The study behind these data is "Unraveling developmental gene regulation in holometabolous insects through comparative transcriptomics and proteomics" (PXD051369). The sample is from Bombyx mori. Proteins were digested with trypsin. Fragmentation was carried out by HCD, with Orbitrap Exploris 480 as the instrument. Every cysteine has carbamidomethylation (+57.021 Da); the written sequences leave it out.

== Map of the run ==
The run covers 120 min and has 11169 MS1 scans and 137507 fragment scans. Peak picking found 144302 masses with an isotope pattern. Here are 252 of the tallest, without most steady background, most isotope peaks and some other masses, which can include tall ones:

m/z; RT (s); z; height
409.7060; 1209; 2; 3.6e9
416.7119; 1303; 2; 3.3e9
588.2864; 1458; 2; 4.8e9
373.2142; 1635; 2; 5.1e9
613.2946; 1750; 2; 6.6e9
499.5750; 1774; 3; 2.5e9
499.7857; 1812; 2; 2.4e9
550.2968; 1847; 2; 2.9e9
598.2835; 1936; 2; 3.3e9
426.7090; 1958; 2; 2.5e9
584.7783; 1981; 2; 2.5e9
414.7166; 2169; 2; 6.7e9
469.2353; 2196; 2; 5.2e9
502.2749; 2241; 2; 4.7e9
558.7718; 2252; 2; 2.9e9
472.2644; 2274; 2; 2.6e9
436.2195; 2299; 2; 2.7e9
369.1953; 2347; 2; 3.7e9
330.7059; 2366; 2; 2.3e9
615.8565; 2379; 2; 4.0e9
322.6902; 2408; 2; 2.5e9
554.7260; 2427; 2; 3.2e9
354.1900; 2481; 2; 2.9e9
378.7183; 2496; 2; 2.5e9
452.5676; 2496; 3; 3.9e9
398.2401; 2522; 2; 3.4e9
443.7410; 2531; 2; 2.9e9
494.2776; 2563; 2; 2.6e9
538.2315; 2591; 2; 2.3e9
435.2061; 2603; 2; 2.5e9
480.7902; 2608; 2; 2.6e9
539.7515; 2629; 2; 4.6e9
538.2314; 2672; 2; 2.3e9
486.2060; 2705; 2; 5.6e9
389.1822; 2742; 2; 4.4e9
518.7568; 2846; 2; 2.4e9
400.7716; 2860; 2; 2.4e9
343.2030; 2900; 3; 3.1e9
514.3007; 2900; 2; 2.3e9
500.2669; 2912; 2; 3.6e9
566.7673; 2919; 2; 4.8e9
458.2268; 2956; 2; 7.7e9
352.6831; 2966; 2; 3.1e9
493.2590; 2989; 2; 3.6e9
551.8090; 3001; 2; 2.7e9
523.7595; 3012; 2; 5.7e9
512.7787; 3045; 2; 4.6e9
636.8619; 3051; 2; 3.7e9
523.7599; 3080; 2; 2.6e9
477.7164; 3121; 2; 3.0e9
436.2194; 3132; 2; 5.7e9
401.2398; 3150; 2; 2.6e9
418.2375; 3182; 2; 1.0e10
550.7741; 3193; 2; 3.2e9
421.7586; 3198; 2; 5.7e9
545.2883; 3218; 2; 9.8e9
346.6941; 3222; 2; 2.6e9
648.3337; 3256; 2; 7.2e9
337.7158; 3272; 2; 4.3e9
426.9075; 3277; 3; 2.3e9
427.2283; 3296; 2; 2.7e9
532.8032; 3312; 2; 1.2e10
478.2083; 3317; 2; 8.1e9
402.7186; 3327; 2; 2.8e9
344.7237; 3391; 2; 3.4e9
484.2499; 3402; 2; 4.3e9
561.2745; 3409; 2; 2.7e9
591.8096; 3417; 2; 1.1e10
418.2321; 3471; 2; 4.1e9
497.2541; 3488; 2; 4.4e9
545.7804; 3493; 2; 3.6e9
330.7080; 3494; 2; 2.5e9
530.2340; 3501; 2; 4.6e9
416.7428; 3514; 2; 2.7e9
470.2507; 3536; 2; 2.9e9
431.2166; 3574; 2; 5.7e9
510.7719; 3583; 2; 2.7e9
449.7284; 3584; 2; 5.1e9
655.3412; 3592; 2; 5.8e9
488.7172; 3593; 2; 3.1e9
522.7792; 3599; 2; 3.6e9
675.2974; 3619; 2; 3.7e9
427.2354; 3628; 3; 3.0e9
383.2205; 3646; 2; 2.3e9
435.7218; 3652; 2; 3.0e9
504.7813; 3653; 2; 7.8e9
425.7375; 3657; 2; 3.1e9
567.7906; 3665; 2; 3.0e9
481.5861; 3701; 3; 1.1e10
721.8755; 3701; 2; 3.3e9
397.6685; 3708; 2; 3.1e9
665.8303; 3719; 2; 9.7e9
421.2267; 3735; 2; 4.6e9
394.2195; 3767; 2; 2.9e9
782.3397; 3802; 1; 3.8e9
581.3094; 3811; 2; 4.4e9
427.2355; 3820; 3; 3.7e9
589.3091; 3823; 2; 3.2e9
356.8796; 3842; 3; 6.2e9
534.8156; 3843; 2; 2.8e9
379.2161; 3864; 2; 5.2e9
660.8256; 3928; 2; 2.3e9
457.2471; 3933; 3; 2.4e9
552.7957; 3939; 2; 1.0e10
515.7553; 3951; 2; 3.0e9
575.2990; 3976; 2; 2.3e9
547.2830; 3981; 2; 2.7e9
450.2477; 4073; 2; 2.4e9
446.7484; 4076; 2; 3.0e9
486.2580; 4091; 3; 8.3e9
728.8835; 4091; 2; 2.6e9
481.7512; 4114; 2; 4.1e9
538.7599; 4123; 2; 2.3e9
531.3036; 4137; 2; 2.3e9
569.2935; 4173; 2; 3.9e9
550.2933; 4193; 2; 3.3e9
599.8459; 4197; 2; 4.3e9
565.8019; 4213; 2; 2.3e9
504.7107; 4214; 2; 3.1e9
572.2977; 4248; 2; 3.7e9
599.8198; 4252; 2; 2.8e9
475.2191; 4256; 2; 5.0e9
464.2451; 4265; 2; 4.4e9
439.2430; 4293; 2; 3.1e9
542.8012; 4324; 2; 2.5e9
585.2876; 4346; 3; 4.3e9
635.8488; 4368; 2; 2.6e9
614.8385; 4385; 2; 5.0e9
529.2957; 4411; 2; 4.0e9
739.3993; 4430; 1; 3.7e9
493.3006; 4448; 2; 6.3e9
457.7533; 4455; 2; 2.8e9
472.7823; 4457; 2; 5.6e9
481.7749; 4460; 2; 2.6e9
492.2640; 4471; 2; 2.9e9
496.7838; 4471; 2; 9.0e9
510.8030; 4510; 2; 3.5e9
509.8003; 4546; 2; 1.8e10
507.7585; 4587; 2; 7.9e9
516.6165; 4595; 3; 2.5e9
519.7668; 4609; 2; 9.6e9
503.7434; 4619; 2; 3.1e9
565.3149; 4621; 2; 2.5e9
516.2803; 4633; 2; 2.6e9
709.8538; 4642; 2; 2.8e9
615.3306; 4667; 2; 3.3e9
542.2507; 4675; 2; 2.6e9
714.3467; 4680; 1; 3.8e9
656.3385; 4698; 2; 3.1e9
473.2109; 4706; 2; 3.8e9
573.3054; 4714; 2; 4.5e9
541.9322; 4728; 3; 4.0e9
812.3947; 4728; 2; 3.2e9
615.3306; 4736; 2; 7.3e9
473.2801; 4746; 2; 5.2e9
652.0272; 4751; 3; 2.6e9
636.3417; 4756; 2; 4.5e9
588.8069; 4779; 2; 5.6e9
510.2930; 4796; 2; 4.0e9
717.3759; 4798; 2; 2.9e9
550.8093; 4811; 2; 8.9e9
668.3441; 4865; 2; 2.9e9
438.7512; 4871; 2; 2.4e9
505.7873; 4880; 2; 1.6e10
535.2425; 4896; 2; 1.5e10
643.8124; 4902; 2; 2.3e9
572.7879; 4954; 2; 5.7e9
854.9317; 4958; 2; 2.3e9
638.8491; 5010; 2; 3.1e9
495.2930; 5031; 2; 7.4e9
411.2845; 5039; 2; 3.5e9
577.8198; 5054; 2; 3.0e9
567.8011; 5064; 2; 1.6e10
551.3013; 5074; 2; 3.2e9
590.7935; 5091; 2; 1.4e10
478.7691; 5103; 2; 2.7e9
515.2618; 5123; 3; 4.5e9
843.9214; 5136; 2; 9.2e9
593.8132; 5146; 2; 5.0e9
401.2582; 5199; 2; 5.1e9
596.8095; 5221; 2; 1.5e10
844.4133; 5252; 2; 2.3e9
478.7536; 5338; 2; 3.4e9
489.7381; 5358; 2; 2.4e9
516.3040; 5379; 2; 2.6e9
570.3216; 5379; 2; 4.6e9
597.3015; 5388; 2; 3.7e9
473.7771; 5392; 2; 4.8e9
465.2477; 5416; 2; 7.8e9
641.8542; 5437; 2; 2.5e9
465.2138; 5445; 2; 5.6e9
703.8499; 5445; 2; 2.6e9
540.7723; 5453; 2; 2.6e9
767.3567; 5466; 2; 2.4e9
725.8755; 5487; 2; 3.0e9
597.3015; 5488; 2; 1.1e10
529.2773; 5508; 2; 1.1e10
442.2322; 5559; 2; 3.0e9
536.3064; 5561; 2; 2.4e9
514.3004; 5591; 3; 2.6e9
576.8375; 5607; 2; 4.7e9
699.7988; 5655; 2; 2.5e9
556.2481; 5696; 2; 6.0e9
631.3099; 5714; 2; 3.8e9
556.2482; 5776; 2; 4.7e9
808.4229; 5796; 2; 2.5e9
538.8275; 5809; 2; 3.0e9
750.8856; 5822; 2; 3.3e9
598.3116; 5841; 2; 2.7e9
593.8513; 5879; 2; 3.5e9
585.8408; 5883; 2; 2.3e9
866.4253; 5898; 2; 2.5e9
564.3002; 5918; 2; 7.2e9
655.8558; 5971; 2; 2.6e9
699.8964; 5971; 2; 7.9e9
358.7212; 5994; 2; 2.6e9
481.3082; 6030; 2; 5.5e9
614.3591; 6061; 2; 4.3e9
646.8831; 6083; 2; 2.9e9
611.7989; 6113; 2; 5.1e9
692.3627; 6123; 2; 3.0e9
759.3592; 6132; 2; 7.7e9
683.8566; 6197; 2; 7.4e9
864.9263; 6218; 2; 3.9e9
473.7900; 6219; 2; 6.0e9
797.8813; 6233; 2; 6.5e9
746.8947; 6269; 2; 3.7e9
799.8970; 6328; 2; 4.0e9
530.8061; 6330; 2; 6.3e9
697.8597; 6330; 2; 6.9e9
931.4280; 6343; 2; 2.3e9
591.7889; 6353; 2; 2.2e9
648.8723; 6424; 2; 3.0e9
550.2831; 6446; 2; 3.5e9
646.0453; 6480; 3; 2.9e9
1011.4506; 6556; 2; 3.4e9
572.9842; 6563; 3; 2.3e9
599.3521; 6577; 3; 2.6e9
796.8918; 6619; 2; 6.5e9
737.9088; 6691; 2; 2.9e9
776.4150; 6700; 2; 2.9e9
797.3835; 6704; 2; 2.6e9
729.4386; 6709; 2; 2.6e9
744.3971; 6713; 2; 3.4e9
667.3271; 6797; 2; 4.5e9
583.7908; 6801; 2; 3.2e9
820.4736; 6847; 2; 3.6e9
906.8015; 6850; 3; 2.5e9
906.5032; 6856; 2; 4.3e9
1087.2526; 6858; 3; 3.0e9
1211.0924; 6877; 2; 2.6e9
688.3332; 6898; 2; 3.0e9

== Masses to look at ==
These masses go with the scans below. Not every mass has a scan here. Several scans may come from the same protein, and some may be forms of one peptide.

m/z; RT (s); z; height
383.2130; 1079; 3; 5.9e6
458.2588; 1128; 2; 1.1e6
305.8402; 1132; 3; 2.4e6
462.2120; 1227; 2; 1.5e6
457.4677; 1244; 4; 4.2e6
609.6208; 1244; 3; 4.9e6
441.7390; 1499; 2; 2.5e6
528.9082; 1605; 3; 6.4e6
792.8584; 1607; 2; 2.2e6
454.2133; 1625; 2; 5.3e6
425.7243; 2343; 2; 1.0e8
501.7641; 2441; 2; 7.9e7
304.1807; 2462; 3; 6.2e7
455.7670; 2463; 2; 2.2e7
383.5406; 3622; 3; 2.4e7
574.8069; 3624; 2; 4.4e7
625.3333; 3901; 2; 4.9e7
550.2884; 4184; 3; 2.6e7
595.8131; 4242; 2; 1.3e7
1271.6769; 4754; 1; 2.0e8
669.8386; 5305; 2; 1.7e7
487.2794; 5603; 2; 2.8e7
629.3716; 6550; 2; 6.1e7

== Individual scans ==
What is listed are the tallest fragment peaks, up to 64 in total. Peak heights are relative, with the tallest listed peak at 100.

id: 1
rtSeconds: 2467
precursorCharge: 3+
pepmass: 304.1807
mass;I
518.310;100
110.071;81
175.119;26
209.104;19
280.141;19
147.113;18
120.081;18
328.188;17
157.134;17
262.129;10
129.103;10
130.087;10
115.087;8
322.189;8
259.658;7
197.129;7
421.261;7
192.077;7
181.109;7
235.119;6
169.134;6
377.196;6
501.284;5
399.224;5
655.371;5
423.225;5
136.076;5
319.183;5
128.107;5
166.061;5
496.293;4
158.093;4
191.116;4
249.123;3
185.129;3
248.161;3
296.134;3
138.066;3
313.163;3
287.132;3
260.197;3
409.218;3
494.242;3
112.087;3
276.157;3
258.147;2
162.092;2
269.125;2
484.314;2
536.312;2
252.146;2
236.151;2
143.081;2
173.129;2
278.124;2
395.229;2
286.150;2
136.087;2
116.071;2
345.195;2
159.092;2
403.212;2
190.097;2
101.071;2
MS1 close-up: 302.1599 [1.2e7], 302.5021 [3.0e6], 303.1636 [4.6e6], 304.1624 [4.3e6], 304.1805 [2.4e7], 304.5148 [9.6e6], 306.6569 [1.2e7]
Peak identities: 175.12 is y1 +R | 322.19 is y2 +F | 421.26 is y3 +V | 518.31 is y4 +P | 259.66 is y4(2+) | 655.37 is y5 +H | 328.19 is y5(2+) | 399.22 is y7(2+) +AA | 185.13 is b2 +LA | 158.09 is y1-NH3 | 501.28 is y4-NH3 | 157.13 is a2 | 115.09 is internal AA-CO | 143.08 is internal AA | 169.13 is internal PV-CO | 181.11 is internal AH-CO | 197.13 is internal PV | 209.10 is internal AH | 235.12 is internal HP | 280.14 is internal AAH | 377.20 is internal AAHP | 110.07 is imm H | 112.09 is imm R-NH3 | 120.08 is imm F
Leading candidate: LAAHPVFR (confidence 99%)
Source protein: Sorting nexin (A0A8R2AW52)

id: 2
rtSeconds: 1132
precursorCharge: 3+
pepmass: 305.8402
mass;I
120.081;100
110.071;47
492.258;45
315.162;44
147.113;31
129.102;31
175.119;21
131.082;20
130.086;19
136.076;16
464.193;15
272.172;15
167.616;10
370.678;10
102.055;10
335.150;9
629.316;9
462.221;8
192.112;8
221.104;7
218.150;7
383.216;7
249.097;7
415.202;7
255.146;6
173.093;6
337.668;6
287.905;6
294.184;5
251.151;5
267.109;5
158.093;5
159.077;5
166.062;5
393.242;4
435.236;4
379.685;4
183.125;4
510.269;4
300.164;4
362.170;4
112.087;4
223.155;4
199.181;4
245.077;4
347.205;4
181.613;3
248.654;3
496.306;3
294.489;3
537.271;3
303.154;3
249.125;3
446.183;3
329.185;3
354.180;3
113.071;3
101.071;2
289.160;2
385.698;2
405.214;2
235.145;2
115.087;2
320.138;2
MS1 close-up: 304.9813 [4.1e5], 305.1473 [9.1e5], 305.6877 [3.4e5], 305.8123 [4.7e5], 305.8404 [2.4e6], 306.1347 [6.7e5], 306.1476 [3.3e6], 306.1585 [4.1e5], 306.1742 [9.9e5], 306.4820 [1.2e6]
Peak identities: 147.11 is y1 +K | 294.18 is y2 +F | 537.27 is y4 +NE | 337.67 is y5(2+) +H | 129.10 is y1-H2O | 130.09 is y1-NH3 | 405.21 is y3-H2O | 385.70 is y6-NH3(2+) | 181.61 is b3-NH3(2+) | 303.15 is b5-NH3(2+) | 300.16 is p-NH3(3+) | 102.06 is imm E | 110.07 is imm H | 120.08 is imm F
Leading candidate: KLHNEFK (confidence 98%)
Source protein: ATP synthase subunit a (ATPase6, Q9MID8)

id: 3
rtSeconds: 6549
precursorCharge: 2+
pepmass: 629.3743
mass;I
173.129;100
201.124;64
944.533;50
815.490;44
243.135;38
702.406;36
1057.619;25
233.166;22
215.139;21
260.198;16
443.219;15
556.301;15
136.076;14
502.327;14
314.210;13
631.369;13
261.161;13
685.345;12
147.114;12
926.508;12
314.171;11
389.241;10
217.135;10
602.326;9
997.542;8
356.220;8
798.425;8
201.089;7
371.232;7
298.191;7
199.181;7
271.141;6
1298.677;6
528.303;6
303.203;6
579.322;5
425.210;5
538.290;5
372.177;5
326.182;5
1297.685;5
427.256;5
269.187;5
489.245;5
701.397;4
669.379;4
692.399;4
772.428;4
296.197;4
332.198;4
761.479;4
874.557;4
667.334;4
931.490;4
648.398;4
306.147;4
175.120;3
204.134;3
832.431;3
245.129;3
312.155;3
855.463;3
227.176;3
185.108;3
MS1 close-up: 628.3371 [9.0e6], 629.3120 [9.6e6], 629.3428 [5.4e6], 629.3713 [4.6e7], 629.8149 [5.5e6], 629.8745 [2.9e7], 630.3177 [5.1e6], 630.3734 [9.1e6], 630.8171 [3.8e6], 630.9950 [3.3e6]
Peak identities: 147.11 is y1 +K | 260.20 is y2 +I | 389.24 is y3 +E | 502.33 is y4 +L | 631.37 is y5 +E | 702.41 is y6 +A | 815.49 is y7 +L | 944.53 is y8 +E | 1057.62 is y9 +I | 201.12 is b2 +SL | 314.21 is b3 +I | 371.23 is y3-H2O | 296.20 is b3-H2O | 173.13 is a2 | 199.18 is internal LI-CO | 201.09 is internal AE | 215.14 is internal IE-CO | 227.18 is internal LI | 243.14 is internal IE | 314.17 is internal ELA | 356.22 is internal LIE | 372.18 is internal ELE | 427.26 is internal IELA | 443.22 is internal ELAE
Leading candidate: SLIELAELEIK (confidence 90%)
Source protein: Sorting nexin (A0A8R2AW52)
Probably mixed in: LFAAYLFEVGK [z=2] - 204.13 is y2 | 261.16 is b2 | 303.20 is y3 | 332.20 is b3 | 692.40 is y6 | 855.46 is y7 | 926.51 is y8 | 997.54 is y9

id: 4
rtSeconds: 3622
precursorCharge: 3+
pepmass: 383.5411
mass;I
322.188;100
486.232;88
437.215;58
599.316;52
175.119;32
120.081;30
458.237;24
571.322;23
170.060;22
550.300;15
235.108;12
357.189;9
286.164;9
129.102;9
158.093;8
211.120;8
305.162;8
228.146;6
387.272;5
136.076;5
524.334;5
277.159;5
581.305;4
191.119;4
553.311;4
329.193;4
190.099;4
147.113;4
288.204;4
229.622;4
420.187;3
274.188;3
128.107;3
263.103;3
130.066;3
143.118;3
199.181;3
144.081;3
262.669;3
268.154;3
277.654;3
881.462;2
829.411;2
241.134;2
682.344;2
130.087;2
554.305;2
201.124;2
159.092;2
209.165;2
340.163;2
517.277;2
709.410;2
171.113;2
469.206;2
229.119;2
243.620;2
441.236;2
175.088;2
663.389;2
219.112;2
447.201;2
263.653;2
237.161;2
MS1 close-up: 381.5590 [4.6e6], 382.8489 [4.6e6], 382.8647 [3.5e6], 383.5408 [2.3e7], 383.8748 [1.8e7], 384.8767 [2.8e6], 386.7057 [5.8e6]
Peak identities: 175.12 is y1 +R | 322.19 is y2 +F | 437.22 is y3 +D | 219.11 is y3(2+) | 550.30 is y4 +I | 663.39 is y5 +L | 228.15 is b2 +AR | 357.19 is b3 +E | 486.23 is b4 +E | 243.62 is b4(2+) | 599.32 is b5 +L | 158.09 is y1-NH3 | 305.16 is y2-NH3 | 420.19 is y3-NH3 | 211.12 is b2-NH3 | 340.16 is b3-NH3 | 469.21 is b4-NH3 | 235.11 is b4-NH3(2+) | 581.31 is b5-H2O | 329.19 is a3 | 458.24 is a4 | 571.32 is a5 | 201.12 is internal ID-CO | 229.12 is internal ID | 263.10 is internal DF | 120.08 is imm F
Leading candidate: AREELIDFR (confidence 99%)
Source protein: Sorting nexin (A0A8R2AW52)

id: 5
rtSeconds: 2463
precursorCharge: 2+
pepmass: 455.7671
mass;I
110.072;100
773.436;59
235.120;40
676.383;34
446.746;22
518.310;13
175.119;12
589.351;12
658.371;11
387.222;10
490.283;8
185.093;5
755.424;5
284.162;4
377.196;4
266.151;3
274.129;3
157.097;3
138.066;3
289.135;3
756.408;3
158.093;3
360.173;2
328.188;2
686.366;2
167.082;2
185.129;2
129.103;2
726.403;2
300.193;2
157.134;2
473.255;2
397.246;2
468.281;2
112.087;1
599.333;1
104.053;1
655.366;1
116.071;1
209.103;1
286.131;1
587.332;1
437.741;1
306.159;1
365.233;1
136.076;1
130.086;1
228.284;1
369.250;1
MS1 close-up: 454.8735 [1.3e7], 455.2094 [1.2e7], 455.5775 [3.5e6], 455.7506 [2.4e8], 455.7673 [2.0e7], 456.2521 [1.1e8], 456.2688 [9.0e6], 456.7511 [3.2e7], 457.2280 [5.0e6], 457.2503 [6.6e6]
The same neutral mass as scan 1, at another charge and at about the same time. Shared peaks include that scan's b2, y1, y4, y5 and y5(2+).
Peak identities: 175.12 is y1 +R | 518.31 is y4 +PVF | 655.37 is y5 +H | 328.19 is y5(2+) | 726.40 is y6 +A | 185.13 is b2 +LA | 490.28 is b5 +AHP | 589.35 is b6 +V | 158.09 is y1-NH3 | 157.13 is a2 | 306.16 is internal AHP | 377.20 is internal AAHP | 110.07 is imm H | 112.09 is imm R-NH3
Leading candidate: LAAHPVFR (confidence 99%)
Source protein: Sorting nexin (A0A8R2AW52)

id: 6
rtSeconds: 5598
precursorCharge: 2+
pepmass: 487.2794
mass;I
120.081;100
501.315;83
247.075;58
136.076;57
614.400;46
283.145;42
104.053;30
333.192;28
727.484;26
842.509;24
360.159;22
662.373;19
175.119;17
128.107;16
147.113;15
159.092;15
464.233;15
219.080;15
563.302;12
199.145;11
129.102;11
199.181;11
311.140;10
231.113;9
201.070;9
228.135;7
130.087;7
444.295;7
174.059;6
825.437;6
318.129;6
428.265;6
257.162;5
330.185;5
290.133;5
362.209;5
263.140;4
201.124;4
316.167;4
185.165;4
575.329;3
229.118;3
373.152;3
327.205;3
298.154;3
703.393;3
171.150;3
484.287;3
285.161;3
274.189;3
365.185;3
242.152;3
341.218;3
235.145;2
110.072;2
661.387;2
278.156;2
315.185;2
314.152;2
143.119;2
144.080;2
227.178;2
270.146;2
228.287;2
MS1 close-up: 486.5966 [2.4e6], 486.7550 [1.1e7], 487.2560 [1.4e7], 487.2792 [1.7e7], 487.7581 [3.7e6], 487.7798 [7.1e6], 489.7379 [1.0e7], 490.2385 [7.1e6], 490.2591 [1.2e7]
Peak identities: 175.12 is y1 +R | 274.19 is y2 +V | 444.30 is y4 +GL | 501.32 is y5 +G | 614.40 is y6 +I | 727.48 is y7 +L | 842.51 is y8 +D | 247.08 is b2 +MD | 360.16 is b3 +L | 257.16 is y2-NH3 | 484.29 is y5-NH3 | 219.08 is a2 | 199.18 is internal LI-CO | 201.12 is internal DL-CO | 227.18 is internal LI | 228.14 is internal IGG | 229.12 is internal DL | 327.21 is internal GGLV | 341.22 is internal LIGG | 104.05 is imm M
Leading candidate: MDLIGGLVR (confidence 99%)
Source protein: Sorting nexin (A0A8R2AW52)
Probably mixed in: FYVVMWK [z=2] - 147.11 is y1 | 311.14 is b2 | 333.19 is y2 | 464.23 is y3 | 563.30 is y4 | 662.37 is y5 | 825.44 is y6

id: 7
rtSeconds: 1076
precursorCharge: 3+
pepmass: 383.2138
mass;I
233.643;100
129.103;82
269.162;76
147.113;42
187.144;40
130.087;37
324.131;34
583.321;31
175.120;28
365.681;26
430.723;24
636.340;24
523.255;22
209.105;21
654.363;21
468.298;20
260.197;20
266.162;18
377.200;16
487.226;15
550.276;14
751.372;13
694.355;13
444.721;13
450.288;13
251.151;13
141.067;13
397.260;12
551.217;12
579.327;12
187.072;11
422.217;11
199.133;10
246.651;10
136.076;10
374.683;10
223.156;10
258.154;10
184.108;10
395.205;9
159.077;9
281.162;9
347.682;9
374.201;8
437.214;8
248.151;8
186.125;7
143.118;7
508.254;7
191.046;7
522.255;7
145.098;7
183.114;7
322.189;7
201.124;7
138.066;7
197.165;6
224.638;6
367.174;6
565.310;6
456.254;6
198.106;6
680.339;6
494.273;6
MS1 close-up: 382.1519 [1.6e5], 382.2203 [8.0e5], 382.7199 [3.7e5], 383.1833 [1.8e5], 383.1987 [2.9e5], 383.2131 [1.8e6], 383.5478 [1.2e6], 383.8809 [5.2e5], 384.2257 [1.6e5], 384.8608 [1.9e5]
Peak identities: 147.11 is y1 +K | 260.20 is y2 +I | 397.26 is y3 +H | 199.13 is y3(2+) | 468.30 is y4 +A | 583.32 is y5 +D | 654.36 is y6 +A | 266.16 is b2 +HK | 395.21 is b3 +E | 198.11 is b3(2+) | 494.27 is b4 +V | 565.31 is b5 +A | 680.34 is b6 +D | 751.37 is b7 +A | 444.72 is b8(2+) +H | 129.10 is y1-H2O | 130.09 is y1-NH3 | 248.15 is b2-H2O | 322.19 is internal AHI | 324.13 is internal DAH | 437.21 is internal DAHI
Leading candidate: HKEVADAHIK (confidence 99%)
Source protein: Sorting nexin (A0A8R2AW52)

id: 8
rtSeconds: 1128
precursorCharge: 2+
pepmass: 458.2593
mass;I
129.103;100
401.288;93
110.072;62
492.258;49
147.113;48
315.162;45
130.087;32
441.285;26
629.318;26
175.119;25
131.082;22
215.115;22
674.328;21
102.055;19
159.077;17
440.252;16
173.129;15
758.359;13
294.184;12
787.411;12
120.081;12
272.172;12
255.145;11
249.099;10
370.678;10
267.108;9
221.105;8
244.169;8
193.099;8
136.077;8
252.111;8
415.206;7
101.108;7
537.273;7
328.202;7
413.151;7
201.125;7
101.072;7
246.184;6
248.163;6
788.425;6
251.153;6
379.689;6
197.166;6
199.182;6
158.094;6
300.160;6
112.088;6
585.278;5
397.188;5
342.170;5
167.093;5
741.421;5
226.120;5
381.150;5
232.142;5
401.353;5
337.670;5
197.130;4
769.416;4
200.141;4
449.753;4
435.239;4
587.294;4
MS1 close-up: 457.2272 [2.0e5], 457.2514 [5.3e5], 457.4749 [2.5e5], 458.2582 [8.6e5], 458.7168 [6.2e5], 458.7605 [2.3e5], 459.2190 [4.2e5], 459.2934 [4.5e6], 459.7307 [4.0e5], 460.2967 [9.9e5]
The same neutral mass as scan 2, in a different charge state and at about the same time. The peaks in common include that scan's y1, y2, y4 and y5(2+).
Peak identities: 147.11 is y1 +K | 294.18 is y2 +F | 537.27 is y4 +NE | 674.33 is y5 +H | 337.67 is y5(2+) | 787.41 is y6 +L | 769.42 is b6 | 129.10 is y1-H2O | 130.09 is y1-NH3 | 101.11 is a1 | 449.75 is p-NH3(2+) | 102.06 is imm E | 110.07 is imm H | 120.08 is imm F
Leading candidate: KLHNEFK (confidence 90%)
Source protein: ATP synthase subunit a (ATPase6, Q9MID8)
Probably mixed in: SAEHGYPR [z=2] - 159.08 is b2 | 175.12 is y1 | 272.17 is y2 | 435.24 is y3 | 492.26 is y4 | 629.32 is y5 | 758.36 is y6

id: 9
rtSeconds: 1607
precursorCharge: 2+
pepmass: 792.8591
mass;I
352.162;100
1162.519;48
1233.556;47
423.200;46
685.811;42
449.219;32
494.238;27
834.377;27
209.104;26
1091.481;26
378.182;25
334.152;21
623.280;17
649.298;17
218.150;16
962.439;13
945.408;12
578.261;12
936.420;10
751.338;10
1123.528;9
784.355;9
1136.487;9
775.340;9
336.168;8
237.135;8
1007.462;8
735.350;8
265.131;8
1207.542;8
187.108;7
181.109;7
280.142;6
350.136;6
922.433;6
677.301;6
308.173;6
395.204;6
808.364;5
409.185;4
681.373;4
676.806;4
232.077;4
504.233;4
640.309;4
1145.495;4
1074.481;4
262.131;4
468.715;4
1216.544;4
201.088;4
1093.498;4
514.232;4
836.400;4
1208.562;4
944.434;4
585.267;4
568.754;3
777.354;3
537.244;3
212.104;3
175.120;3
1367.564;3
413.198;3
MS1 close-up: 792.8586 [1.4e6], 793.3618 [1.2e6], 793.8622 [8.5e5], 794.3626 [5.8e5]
Peak identities: 218.15 is y2 +AK | 378.18 is y3 +C | 449.22 is y4 +A | 578.26 is y5 +E | 649.30 is y6 +A | 777.35 is y7 +Q | 834.38 is y8 +G | 962.44 is y9 +Q | 1091.48 is y10 +E | 1162.52 is y11 +A | 1233.56 is y12 +A | 685.81 is y13(2+) +H | 735.35 is y14(2+) +V | 352.16 is b3 +DVH | 423.20 is b4 +A | 494.24 is b5 +A | 623.28 is b6 +E | 751.34 is b7 +Q | 808.36 is b8 +G | 936.42 is b9 +Q | 468.72 is b9(2+) | 1007.46 is b10 +A | 504.23 is b10(2+) | 568.75 is b11(2+) +E | 1207.54 is b12 +A | 1367.56 is b13 +C | 944.43 is y9-H2O | 945.41 is y9-NH3 | 537.24 is y10-H2O(2+) | 1145.50 is y11-NH3 | 676.81 is y13-H2O(2+) | 677.30 is y13-NH3(2+) | 334.15 is b3-H2O | 187.11 is a2 | 395.20 is a4 | 181.11 is internal HA-CO | 201.09 is internal AE | 209.10 is internal HA | 232.08 is internal AC | 237.14 is internal VH | 280.14 is internal HAA | 308.17 is internal VHA | 409.19 is internal HAAE
Leading candidate: DVHAAEQGQAEACAK (confidence 99%)
Source protein: Sorting nexin (A0A8R2AW52)

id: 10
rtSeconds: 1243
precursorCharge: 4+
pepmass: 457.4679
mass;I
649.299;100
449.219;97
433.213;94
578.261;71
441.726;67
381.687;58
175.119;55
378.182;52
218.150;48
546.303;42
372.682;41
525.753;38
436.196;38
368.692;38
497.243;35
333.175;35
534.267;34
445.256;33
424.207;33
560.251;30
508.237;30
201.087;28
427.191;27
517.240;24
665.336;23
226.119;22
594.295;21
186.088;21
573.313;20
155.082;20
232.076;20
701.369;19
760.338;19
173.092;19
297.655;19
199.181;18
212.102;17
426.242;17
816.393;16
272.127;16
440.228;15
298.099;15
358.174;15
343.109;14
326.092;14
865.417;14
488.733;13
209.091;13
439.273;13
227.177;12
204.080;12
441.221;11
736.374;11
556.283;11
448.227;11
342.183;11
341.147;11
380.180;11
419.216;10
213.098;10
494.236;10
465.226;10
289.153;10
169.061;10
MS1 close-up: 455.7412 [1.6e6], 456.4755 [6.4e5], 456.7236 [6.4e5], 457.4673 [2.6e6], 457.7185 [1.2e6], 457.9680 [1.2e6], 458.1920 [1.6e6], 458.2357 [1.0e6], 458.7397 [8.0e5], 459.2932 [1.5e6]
Against scan 9, this peptide measures about 242.14 Da heavier. The peaks in common include scan 9's y2, y3, y4, y5 and y6. Moved by the same mass: scan 9's b3 to 594.30 (b5 here), b4 to 665.34 (b6 here), b5 to 736.37 (b7 here), b6 to 865.42 (b8 here).
Peak identities: 218.15 is y2 +AK | 378.18 is y3 +C | 449.22 is y4 +A | 578.26 is y5 +E | 649.30 is y6 +A | 358.17 is b3 +NKD | 594.30 is b5 +VH | 297.66 is b5(2+) | 665.34 is b6 +A | 333.18 is b6(2+) | 736.37 is b7 +A | 368.69 is b7(2+) | 865.42 is b8 +E | 433.21 is b8(2+) | 497.24 is b9(2+) +Q | 525.75 is b10(2+) +G | 560.25 is y5-H2O | 760.34 is y7-NH3 | 380.18 is y7-H2O(2+) | 226.12 is b2-NH3 | 341.15 is b3-NH3 | 424.21 is b8-H2O(2+) | 488.73 is b9-NH3(2+) | 517.24 is b10-NH3(2+) | 173.09 is internal AE-CO | 186.09 is internal QG | 201.09 is internal AE | 204.08 is internal AC-CO | 232.08 is internal AC | 272.13 is internal AAE
Leading candidate: NKDVHAAEQGQAEACAK (confidence 99%)
Source protein: Sorting nexin (A0A8R2AW52)

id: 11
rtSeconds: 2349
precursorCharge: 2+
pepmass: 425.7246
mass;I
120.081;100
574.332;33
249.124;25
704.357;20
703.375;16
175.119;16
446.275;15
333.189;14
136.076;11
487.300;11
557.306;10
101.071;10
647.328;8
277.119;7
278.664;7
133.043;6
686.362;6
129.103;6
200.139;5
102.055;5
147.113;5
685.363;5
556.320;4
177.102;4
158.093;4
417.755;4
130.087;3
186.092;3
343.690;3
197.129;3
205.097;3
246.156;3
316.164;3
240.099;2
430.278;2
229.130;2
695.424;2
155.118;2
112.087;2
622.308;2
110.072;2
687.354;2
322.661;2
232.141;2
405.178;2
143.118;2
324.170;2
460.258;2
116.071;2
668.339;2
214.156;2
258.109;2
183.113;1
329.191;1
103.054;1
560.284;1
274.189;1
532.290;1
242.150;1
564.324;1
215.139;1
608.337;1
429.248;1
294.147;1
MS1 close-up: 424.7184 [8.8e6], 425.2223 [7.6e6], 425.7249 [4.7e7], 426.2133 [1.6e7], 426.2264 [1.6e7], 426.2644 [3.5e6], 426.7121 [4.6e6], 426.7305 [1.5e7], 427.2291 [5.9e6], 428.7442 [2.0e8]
Peak identities: 175.12 is y1 +R | 246.16 is y2 +A | 333.19 is y3 +S | 446.28 is y4 +L | 574.33 is y5 +Q | 703.38 is y6 +E | 277.12 is b2 +FE | 405.18 is b3 +Q | 158.09 is y1-NH3 | 229.13 is y2-NH3 | 316.16 is y3-NH3 | 429.25 is y4-NH3 | 556.32 is y5-H2O | 557.31 is y5-NH3 | 278.66 is y5-H2O(2+) | 685.36 is y6-H2O | 249.12 is a2 | 214.16 is internal QL-CO | 240.10 is internal EQ-H2O | 242.15 is internal QL | 258.11 is internal EQ | 101.07 is imm Q | 102.06 is imm E | 112.09 is imm R-NH3 | 120.08 is imm F
Leading candidate: FEQLSAR (confidence 99%)
Source protein: Sorting nexin (A0A8R2AW52)

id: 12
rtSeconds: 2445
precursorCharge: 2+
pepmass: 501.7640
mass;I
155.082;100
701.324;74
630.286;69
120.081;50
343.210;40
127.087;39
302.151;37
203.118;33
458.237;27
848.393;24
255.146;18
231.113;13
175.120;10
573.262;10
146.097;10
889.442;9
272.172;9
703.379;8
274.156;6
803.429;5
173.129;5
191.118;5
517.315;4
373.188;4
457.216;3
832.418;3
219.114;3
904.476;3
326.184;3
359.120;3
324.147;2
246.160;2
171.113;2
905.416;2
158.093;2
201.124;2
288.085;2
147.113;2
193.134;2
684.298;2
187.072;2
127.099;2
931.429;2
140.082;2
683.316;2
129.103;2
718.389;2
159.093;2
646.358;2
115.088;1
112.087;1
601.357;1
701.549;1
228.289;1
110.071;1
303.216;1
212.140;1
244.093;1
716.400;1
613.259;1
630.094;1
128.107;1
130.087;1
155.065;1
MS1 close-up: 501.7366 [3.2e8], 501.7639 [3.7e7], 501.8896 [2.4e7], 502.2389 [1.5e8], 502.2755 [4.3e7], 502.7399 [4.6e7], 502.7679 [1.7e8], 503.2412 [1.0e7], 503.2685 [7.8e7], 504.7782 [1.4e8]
Peak identities: 175.12 is y1 +R | 517.32 is y5 | 646.36 is y6 +E | 703.38 is y7 +G | 832.42 is y8 +E | 889.44 is y9 +G | 171.11 is b2 +LG | 158.09 is y1-NH3 | 112.09 is imm R-NH3
Leading candidate: LGEGEGALTR (confidence 90%)
Source protein: Sorting nexin (A0A8R2AW52)

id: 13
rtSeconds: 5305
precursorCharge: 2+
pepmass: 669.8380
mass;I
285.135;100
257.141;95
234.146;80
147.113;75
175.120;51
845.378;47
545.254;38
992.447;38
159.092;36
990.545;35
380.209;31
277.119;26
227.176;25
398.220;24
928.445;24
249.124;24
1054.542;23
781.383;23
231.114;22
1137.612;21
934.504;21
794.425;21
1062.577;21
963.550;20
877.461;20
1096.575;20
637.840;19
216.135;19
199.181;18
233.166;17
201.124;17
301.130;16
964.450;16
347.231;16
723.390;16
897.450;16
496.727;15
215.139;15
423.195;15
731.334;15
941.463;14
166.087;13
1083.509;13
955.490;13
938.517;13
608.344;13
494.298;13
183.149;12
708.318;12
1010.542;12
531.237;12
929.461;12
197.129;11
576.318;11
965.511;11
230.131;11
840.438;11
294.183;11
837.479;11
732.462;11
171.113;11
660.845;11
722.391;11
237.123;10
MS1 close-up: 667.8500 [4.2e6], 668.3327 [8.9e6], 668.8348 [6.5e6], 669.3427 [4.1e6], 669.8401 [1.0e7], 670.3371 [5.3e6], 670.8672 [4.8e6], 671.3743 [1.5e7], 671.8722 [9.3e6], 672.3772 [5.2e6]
Peak identities: 147.11 is y1 +K | 234.15 is y2 +S | 347.23 is y3 +I | 494.30 is y4 +F | 608.34 is y5 +N | 794.43 is y6 +W | 941.46 is y7 +M[+15.9949] | 1054.54 is y8 +I | 285.14 is b2 +HF | 398.22 is b3 +I | 545.25 is b4 +M[+15.9949] | 731.33 is b5 +W | 845.38 is b6 +N | 423.20 is b6(2+) | 992.45 is b7 +F | 496.73 is b7(2+) | 216.14 is y2-H2O | 877.46 is y7-CH4SO | 990.55 is y8-CH4SO | 1137.61 is y9-CH4SO | 380.21 is b3-H2O | 781.38 is b6-CH4SO | 928.45 is b7-CH4SO | 257.14 is a2 | 964.45 is a7 | 637.84 is p-CH4SO(2+) | 201.12 is internal IS | 301.13 is internal WN | 159.09 is imm W
Leading candidate: HFIM[+15.9949]WNFISK (confidence 99%)
Source protein: ATP synthase subunit a (ATPase6, Q9MID8)

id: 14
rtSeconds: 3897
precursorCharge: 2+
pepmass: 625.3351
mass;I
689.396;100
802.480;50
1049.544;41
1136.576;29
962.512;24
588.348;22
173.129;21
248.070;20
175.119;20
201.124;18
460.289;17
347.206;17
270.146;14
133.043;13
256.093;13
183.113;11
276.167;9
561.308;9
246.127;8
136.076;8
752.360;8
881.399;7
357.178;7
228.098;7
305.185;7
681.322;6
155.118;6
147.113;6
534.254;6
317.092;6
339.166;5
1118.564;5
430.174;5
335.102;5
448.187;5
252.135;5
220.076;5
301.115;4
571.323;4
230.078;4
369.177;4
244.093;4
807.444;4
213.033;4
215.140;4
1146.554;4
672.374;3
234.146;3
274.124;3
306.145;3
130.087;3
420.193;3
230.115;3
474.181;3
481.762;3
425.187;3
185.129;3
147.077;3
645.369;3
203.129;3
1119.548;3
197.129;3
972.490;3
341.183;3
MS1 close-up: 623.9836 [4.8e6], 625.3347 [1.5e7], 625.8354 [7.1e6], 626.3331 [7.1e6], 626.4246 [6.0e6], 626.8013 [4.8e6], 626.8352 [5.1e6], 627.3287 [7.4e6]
Peak identities: 175.12 is y1 +R | 276.17 is y2 +T | 347.21 is y3 +A | 460.29 is y4 +L | 588.35 is y5 +Q | 689.40 is y6 +T | 802.48 is y7 +I | 962.51 is y8 +C | 481.76 is y8(2+) | 1049.54 is y9 +S | 1136.58 is y10 +S | 201.12 is b2 +LS | 448.19 is b4 +SC | 571.32 is y5-NH3 | 672.37 is y6-NH3 | 1118.56 is y10-H2O | 1119.55 is y10-NH3 | 183.11 is b2-H2O | 270.15 is b3-H2O | 430.17 is b4-H2O | 173.13 is a2 | 420.19 is a4 | 185.13 is internal LA | 197.13 is internal IT-H2O | 215.14 is internal IT | 220.08 is internal SC-CO | 230.12 is internal TQ | 246.13 is internal CI-CO | 248.07 is internal SC | 274.12 is internal CI | 317.09 is internal SSC-H2O | 335.10 is internal SSC | 133.04 is imm C(cam)
Leading candidate: LSSCITQLATR (confidence 99%)
Source protein: Sorting nexin (A0A8R2AW52)

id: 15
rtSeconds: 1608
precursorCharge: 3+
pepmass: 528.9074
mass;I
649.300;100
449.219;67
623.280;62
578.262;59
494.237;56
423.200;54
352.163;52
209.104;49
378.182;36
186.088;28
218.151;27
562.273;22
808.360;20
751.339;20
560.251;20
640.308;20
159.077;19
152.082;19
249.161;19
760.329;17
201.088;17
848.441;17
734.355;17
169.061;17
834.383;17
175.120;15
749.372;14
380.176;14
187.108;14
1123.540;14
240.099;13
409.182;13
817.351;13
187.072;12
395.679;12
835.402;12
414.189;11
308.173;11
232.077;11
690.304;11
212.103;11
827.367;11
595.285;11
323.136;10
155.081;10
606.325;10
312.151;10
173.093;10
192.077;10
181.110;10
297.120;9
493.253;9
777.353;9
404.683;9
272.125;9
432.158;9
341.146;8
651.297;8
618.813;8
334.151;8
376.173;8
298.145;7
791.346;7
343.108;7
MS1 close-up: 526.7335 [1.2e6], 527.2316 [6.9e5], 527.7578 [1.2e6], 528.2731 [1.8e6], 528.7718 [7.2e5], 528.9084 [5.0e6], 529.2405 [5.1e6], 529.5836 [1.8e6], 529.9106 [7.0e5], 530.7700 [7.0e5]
Same neutral mass as scan 9, at another charge and at about the same time. Recurring here: that scan's b8, y2, y3, y4, y5, y6, y7 and y8.
Peak identities: 218.15 is y2 +AK | 378.18 is y3 +C | 449.22 is y4 +A | 578.26 is y5 +E | 649.30 is y6 +A | 777.35 is y7 +Q | 834.38 is y8 +G | 352.16 is b3 +DVH | 423.20 is b4 +A | 212.10 is b4(2+) | 494.24 is b5 +A | 623.28 is b6 +E | 751.34 is b7 +Q | 376.17 is b7(2+) | 808.36 is b8 +G | 404.68 is b8(2+) | 560.25 is y5-H2O | 760.33 is y7-NH3 | 380.18 is y7-H2O(2+) | 817.35 is y8-NH3 | 409.18 is y8-NH3(2+) | 334.15 is b3-H2O | 395.68 is b8-H2O(2+) | 187.11 is a2 | 595.29 is a6 | 173.09 is internal AE-CO | 181.11 is internal HA-CO | 186.09 is internal QG | 201.09 is internal AE | 209.10 is internal HA | 232.08 is internal AC | 272.13 is internal AAE | 308.17 is internal VHA | 432.16 is internal AEAC
Leading candidate: DVHAAEQGQAEACAK (confidence 99%)
Source protein: Sorting nexin (A0A8R2AW52)

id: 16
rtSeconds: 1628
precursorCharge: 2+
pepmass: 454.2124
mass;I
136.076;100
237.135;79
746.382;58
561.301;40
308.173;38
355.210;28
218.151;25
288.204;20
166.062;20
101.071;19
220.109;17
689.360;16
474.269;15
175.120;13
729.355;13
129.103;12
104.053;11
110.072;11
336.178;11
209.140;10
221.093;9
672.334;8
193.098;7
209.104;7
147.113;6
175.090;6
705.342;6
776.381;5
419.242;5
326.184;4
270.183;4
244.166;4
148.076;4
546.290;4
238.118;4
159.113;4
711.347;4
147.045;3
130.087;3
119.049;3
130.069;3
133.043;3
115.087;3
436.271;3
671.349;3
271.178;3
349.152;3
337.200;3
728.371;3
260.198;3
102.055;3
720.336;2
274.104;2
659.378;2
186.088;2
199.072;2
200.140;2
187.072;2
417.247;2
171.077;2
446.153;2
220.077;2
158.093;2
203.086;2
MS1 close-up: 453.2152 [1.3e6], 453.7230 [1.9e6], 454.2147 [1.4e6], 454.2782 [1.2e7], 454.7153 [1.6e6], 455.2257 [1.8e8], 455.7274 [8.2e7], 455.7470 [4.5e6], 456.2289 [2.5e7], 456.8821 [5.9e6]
Peak identities: 147.11 is y1 +K | 260.20 is y2 +L | 705.34 is y6 | 776.38 is y7 +A | 203.09 is b2 +MA | 129.10 is y1-H2O | 130.09 is y1-NH3 | 175.09 is a2 | 101.07 is imm Q | 104.05 is imm M
Leading candidate: MASDQDLK (confidence 90%)
Source protein: Sorting nexin (A0A8R2AW52)

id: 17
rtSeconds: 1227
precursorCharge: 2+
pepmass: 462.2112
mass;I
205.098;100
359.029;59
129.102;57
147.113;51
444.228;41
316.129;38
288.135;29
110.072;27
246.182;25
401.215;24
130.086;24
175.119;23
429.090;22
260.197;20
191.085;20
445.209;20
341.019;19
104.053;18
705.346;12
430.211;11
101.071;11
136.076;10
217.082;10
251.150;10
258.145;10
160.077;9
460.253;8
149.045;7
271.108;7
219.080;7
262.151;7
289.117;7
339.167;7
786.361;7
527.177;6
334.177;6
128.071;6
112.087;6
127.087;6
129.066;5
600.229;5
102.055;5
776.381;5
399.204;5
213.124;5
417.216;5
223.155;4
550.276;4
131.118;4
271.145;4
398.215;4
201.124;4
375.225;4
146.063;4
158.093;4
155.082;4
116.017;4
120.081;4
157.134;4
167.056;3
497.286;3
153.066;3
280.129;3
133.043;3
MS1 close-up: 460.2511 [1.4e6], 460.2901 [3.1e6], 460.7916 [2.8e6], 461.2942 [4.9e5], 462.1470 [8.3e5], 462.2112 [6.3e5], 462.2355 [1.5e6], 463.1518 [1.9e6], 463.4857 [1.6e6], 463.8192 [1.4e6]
Relative to scan 16, this peptide measures about 16.00 Da heavier. Recurring here: that scan's y1, y2, y6 and y7. Moved by the same mass: scan 16's b2 to 219.08.
Peak identities: 147.11 is y1 +K | 260.20 is y2 +L | 375.23 is y3 +D | 705.35 is y6 +SDQ | 776.38 is y7 +A | 219.08 is b2 +M[+15.9949]A | 129.10 is y1-H2O | 130.09 is y1-NH3 | 155.08 is b2-CH4SO | 600.23 is b6-CH4SO | 191.09 is a2 | 430.21 is p-CH4SO(2+) | 101.07 is imm Q | 104.05 is imm M
Leading candidate: M[+15.9949]ASDQDLK (confidence 99%)
Source protein: Sorting nexin (A0A8R2AW52)

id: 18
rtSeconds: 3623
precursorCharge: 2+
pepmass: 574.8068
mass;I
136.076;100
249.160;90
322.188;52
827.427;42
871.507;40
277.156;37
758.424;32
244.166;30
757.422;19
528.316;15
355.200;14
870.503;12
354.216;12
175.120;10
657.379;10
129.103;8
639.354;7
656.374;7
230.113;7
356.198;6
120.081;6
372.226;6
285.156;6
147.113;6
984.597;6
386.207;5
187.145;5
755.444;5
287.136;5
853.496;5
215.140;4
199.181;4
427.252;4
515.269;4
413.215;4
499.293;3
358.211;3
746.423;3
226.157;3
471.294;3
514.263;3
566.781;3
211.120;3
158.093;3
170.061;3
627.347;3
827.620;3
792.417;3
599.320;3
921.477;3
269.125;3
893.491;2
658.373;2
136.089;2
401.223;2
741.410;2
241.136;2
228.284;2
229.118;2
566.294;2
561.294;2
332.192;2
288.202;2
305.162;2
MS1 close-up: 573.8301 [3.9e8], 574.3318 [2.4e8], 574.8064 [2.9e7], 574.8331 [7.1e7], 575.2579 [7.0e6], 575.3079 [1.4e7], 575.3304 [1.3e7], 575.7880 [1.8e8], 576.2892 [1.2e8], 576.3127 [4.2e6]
Same neutral mass as scan 4, in a different charge state and at about the same time. Recurring here: scan 4's b5, y1 and y2.
Peak identities: 175.12 is y1 +R | 322.19 is y2 +F | 332.19 is y5(2+) +LID | 792.42 is y6 +E | 921.48 is y7 +E | 599.32 is b5 | 827.43 is b7 +ID | 158.09 is y1-NH3 | 305.16 is y2-NH3 | 211.12 is b2-NH3 | 566.29 is p-NH3(2+) | 120.08 is imm F
Leading candidate: AREELIDFR (confidence 99%)
Source protein: Sorting nexin (A0A8R2AW52)
Probably mixed in: YLLTQGVQPK [z=2] - 147.11 is y1 | 244.17 is y2 | 277.16 is b2 | 372.23 is y3 | 471.29 is y4 | 528.32 is y5 | 656.37 is y6 | 757.42 is y7 | 870.50 is y8

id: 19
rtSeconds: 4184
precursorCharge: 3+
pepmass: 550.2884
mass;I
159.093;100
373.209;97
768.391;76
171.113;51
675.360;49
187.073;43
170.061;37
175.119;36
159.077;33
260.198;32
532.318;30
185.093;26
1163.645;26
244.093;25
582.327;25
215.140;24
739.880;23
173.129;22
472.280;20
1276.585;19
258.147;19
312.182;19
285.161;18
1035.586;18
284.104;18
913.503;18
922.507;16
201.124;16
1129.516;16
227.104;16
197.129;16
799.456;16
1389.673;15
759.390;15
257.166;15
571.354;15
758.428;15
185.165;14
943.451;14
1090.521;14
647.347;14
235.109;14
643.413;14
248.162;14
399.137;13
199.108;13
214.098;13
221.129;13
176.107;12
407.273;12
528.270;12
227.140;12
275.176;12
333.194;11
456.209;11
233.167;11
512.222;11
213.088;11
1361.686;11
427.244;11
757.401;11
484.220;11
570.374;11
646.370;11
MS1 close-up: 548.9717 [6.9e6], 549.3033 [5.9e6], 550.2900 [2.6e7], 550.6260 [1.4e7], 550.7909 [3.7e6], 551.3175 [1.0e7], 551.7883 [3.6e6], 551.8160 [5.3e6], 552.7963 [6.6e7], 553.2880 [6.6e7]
Peak identities: 260.20 is y2 +LK | 922.51 is y7 | 1035.59 is y8 +L | 1163.65 is y10 +GA | 582.33 is y10(2+) | 675.36 is y12(2+) +GE | 739.88 is y13(2+) +E | 768.39 is y14(2+) +G | 171.11 is b2 +LG | 1389.67 is b13 | 647.35 is y5-H2O | 759.39 is y14-H2O(2+) | 244.09 is internal GEG
Leading candidate: LGEGEGALTREEFLK (confidence 99%)
Source protein: Sorting nexin (A0A8R2AW52)
Probably mixed in: WNDLVVPEK [z=2] - 373.21 is y3 | 472.28 is y4 | 799.46 is y7 | 913.50 is y8

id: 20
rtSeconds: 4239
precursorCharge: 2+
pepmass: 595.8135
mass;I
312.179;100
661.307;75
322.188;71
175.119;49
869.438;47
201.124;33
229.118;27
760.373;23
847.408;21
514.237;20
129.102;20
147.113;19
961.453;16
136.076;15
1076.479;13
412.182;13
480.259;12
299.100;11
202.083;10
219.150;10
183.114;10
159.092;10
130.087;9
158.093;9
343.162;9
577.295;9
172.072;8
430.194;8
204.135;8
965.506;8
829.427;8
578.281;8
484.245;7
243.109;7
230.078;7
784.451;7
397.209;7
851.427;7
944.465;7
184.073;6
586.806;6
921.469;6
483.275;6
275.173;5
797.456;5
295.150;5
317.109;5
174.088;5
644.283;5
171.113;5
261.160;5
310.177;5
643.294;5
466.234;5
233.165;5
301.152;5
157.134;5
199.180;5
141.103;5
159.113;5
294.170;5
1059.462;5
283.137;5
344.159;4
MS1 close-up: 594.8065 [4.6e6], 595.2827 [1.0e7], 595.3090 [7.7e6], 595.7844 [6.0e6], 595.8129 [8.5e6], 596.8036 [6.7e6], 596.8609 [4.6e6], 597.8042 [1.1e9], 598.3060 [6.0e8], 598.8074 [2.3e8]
Peak identities: none
Leading candidate: none found

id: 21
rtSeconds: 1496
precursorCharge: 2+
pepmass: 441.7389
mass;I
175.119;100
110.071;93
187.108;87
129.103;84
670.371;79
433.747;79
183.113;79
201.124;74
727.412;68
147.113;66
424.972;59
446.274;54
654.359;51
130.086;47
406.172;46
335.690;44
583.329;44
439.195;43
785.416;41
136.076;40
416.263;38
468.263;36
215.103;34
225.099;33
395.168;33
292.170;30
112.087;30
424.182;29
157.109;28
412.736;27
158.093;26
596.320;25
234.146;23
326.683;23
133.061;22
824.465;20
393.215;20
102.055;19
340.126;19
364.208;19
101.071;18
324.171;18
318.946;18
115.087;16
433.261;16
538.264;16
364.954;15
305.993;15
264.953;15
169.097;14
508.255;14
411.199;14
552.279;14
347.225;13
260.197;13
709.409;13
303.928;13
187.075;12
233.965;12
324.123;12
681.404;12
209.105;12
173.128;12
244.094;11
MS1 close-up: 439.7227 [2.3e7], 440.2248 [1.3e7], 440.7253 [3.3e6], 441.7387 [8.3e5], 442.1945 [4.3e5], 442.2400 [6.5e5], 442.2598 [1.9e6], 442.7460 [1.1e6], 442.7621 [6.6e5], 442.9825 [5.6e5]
Against scan 7, the neutral mass is about 265.16 Da lighter. The peaks in common include that scan's y1, y2, y5 and y6.
Peak identities: 147.11 is y1 +K | 260.20 is y2 +I | 583.33 is y5 +DAH | 654.36 is y6 +A | 129.10 is y1-H2O | 130.09 is y1-NH3 | 102.06 is a1 | 201.12 is a2 | 110.07 is imm H
Leading candidate: EVADAHIK (confidence 70%)
Source protein: Sorting nexin (A0A8R2AW52), if the peptide is right

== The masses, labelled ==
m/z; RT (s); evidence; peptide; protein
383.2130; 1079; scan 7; HKEVADAHIK; Sorting nexin (A0A8R2AW52)
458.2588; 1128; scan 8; KLHNEFK; ATPase6
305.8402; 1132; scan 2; KLHNEFK; ATPase6
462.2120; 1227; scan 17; M[+15.9949]ASDQDLK; Sorting nexin (A0A8R2AW52)
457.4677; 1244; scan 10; NKDVHAAEQGQAEACAK; Sorting nexin (A0A8R2AW52)
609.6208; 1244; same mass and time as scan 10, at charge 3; NKDVHAAEQGQAEACAK; Sorting nexin (A0A8R2AW52)
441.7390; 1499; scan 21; EVADAHIK (uncertain); Sorting nexin (A0A8R2AW52), if the peptide is right
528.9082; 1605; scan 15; DVHAAEQGQAEACAK; Sorting nexin (A0A8R2AW52)
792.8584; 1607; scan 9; DVHAAEQGQAEACAK; Sorting nexin (A0A8R2AW52)
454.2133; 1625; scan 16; MASDQDLK; Sorting nexin (A0A8R2AW52)
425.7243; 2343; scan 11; FEQLSAR; Sorting nexin (A0A8R2AW52)
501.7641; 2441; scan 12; LGEGEGALTR; Sorting nexin (A0A8R2AW52)
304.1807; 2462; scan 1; LAAHPVFR; Sorting nexin (A0A8R2AW52)
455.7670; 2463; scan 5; LAAHPVFR; Sorting nexin (A0A8R2AW52)
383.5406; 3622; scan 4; AREELIDFR; Sorting nexin (A0A8R2AW52)
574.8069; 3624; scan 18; AREELIDFR; Sorting nexin (A0A8R2AW52)
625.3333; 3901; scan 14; LSSCITQLATR; Sorting nexin (A0A8R2AW52)
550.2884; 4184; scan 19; LGEGEGALTREEFLK; Sorting nexin (A0A8R2AW52)
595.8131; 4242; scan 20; not assigned; -
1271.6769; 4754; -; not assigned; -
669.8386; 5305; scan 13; HFIM[+15.9949]WNFISK; ATPase6
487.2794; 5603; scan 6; MDLIGGLVR; Sorting nexin (A0A8R2AW52)
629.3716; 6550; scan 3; SLIELAELEIK; Sorting nexin (A0A8R2AW52)

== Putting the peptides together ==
- Scans 1, 3, 4, 5, 6, 7, 9, 10, 11, 12, 14, 15, 16, 17, 18 and 19: 12 peptides of Sorting nexin (A0A8R2AW52). These scans cover residues 125-139, 166-173, 196-204, 254-274, 300-307, 350-382 and 392-402 of its 422 residues. Scan 21 may belong here too.
- Scans 2, 8 and 13: 2 peptides of ATP synthase subunit a (ATPase6, Q9MID8). These scans cover residues 43-59 of its 225 residues.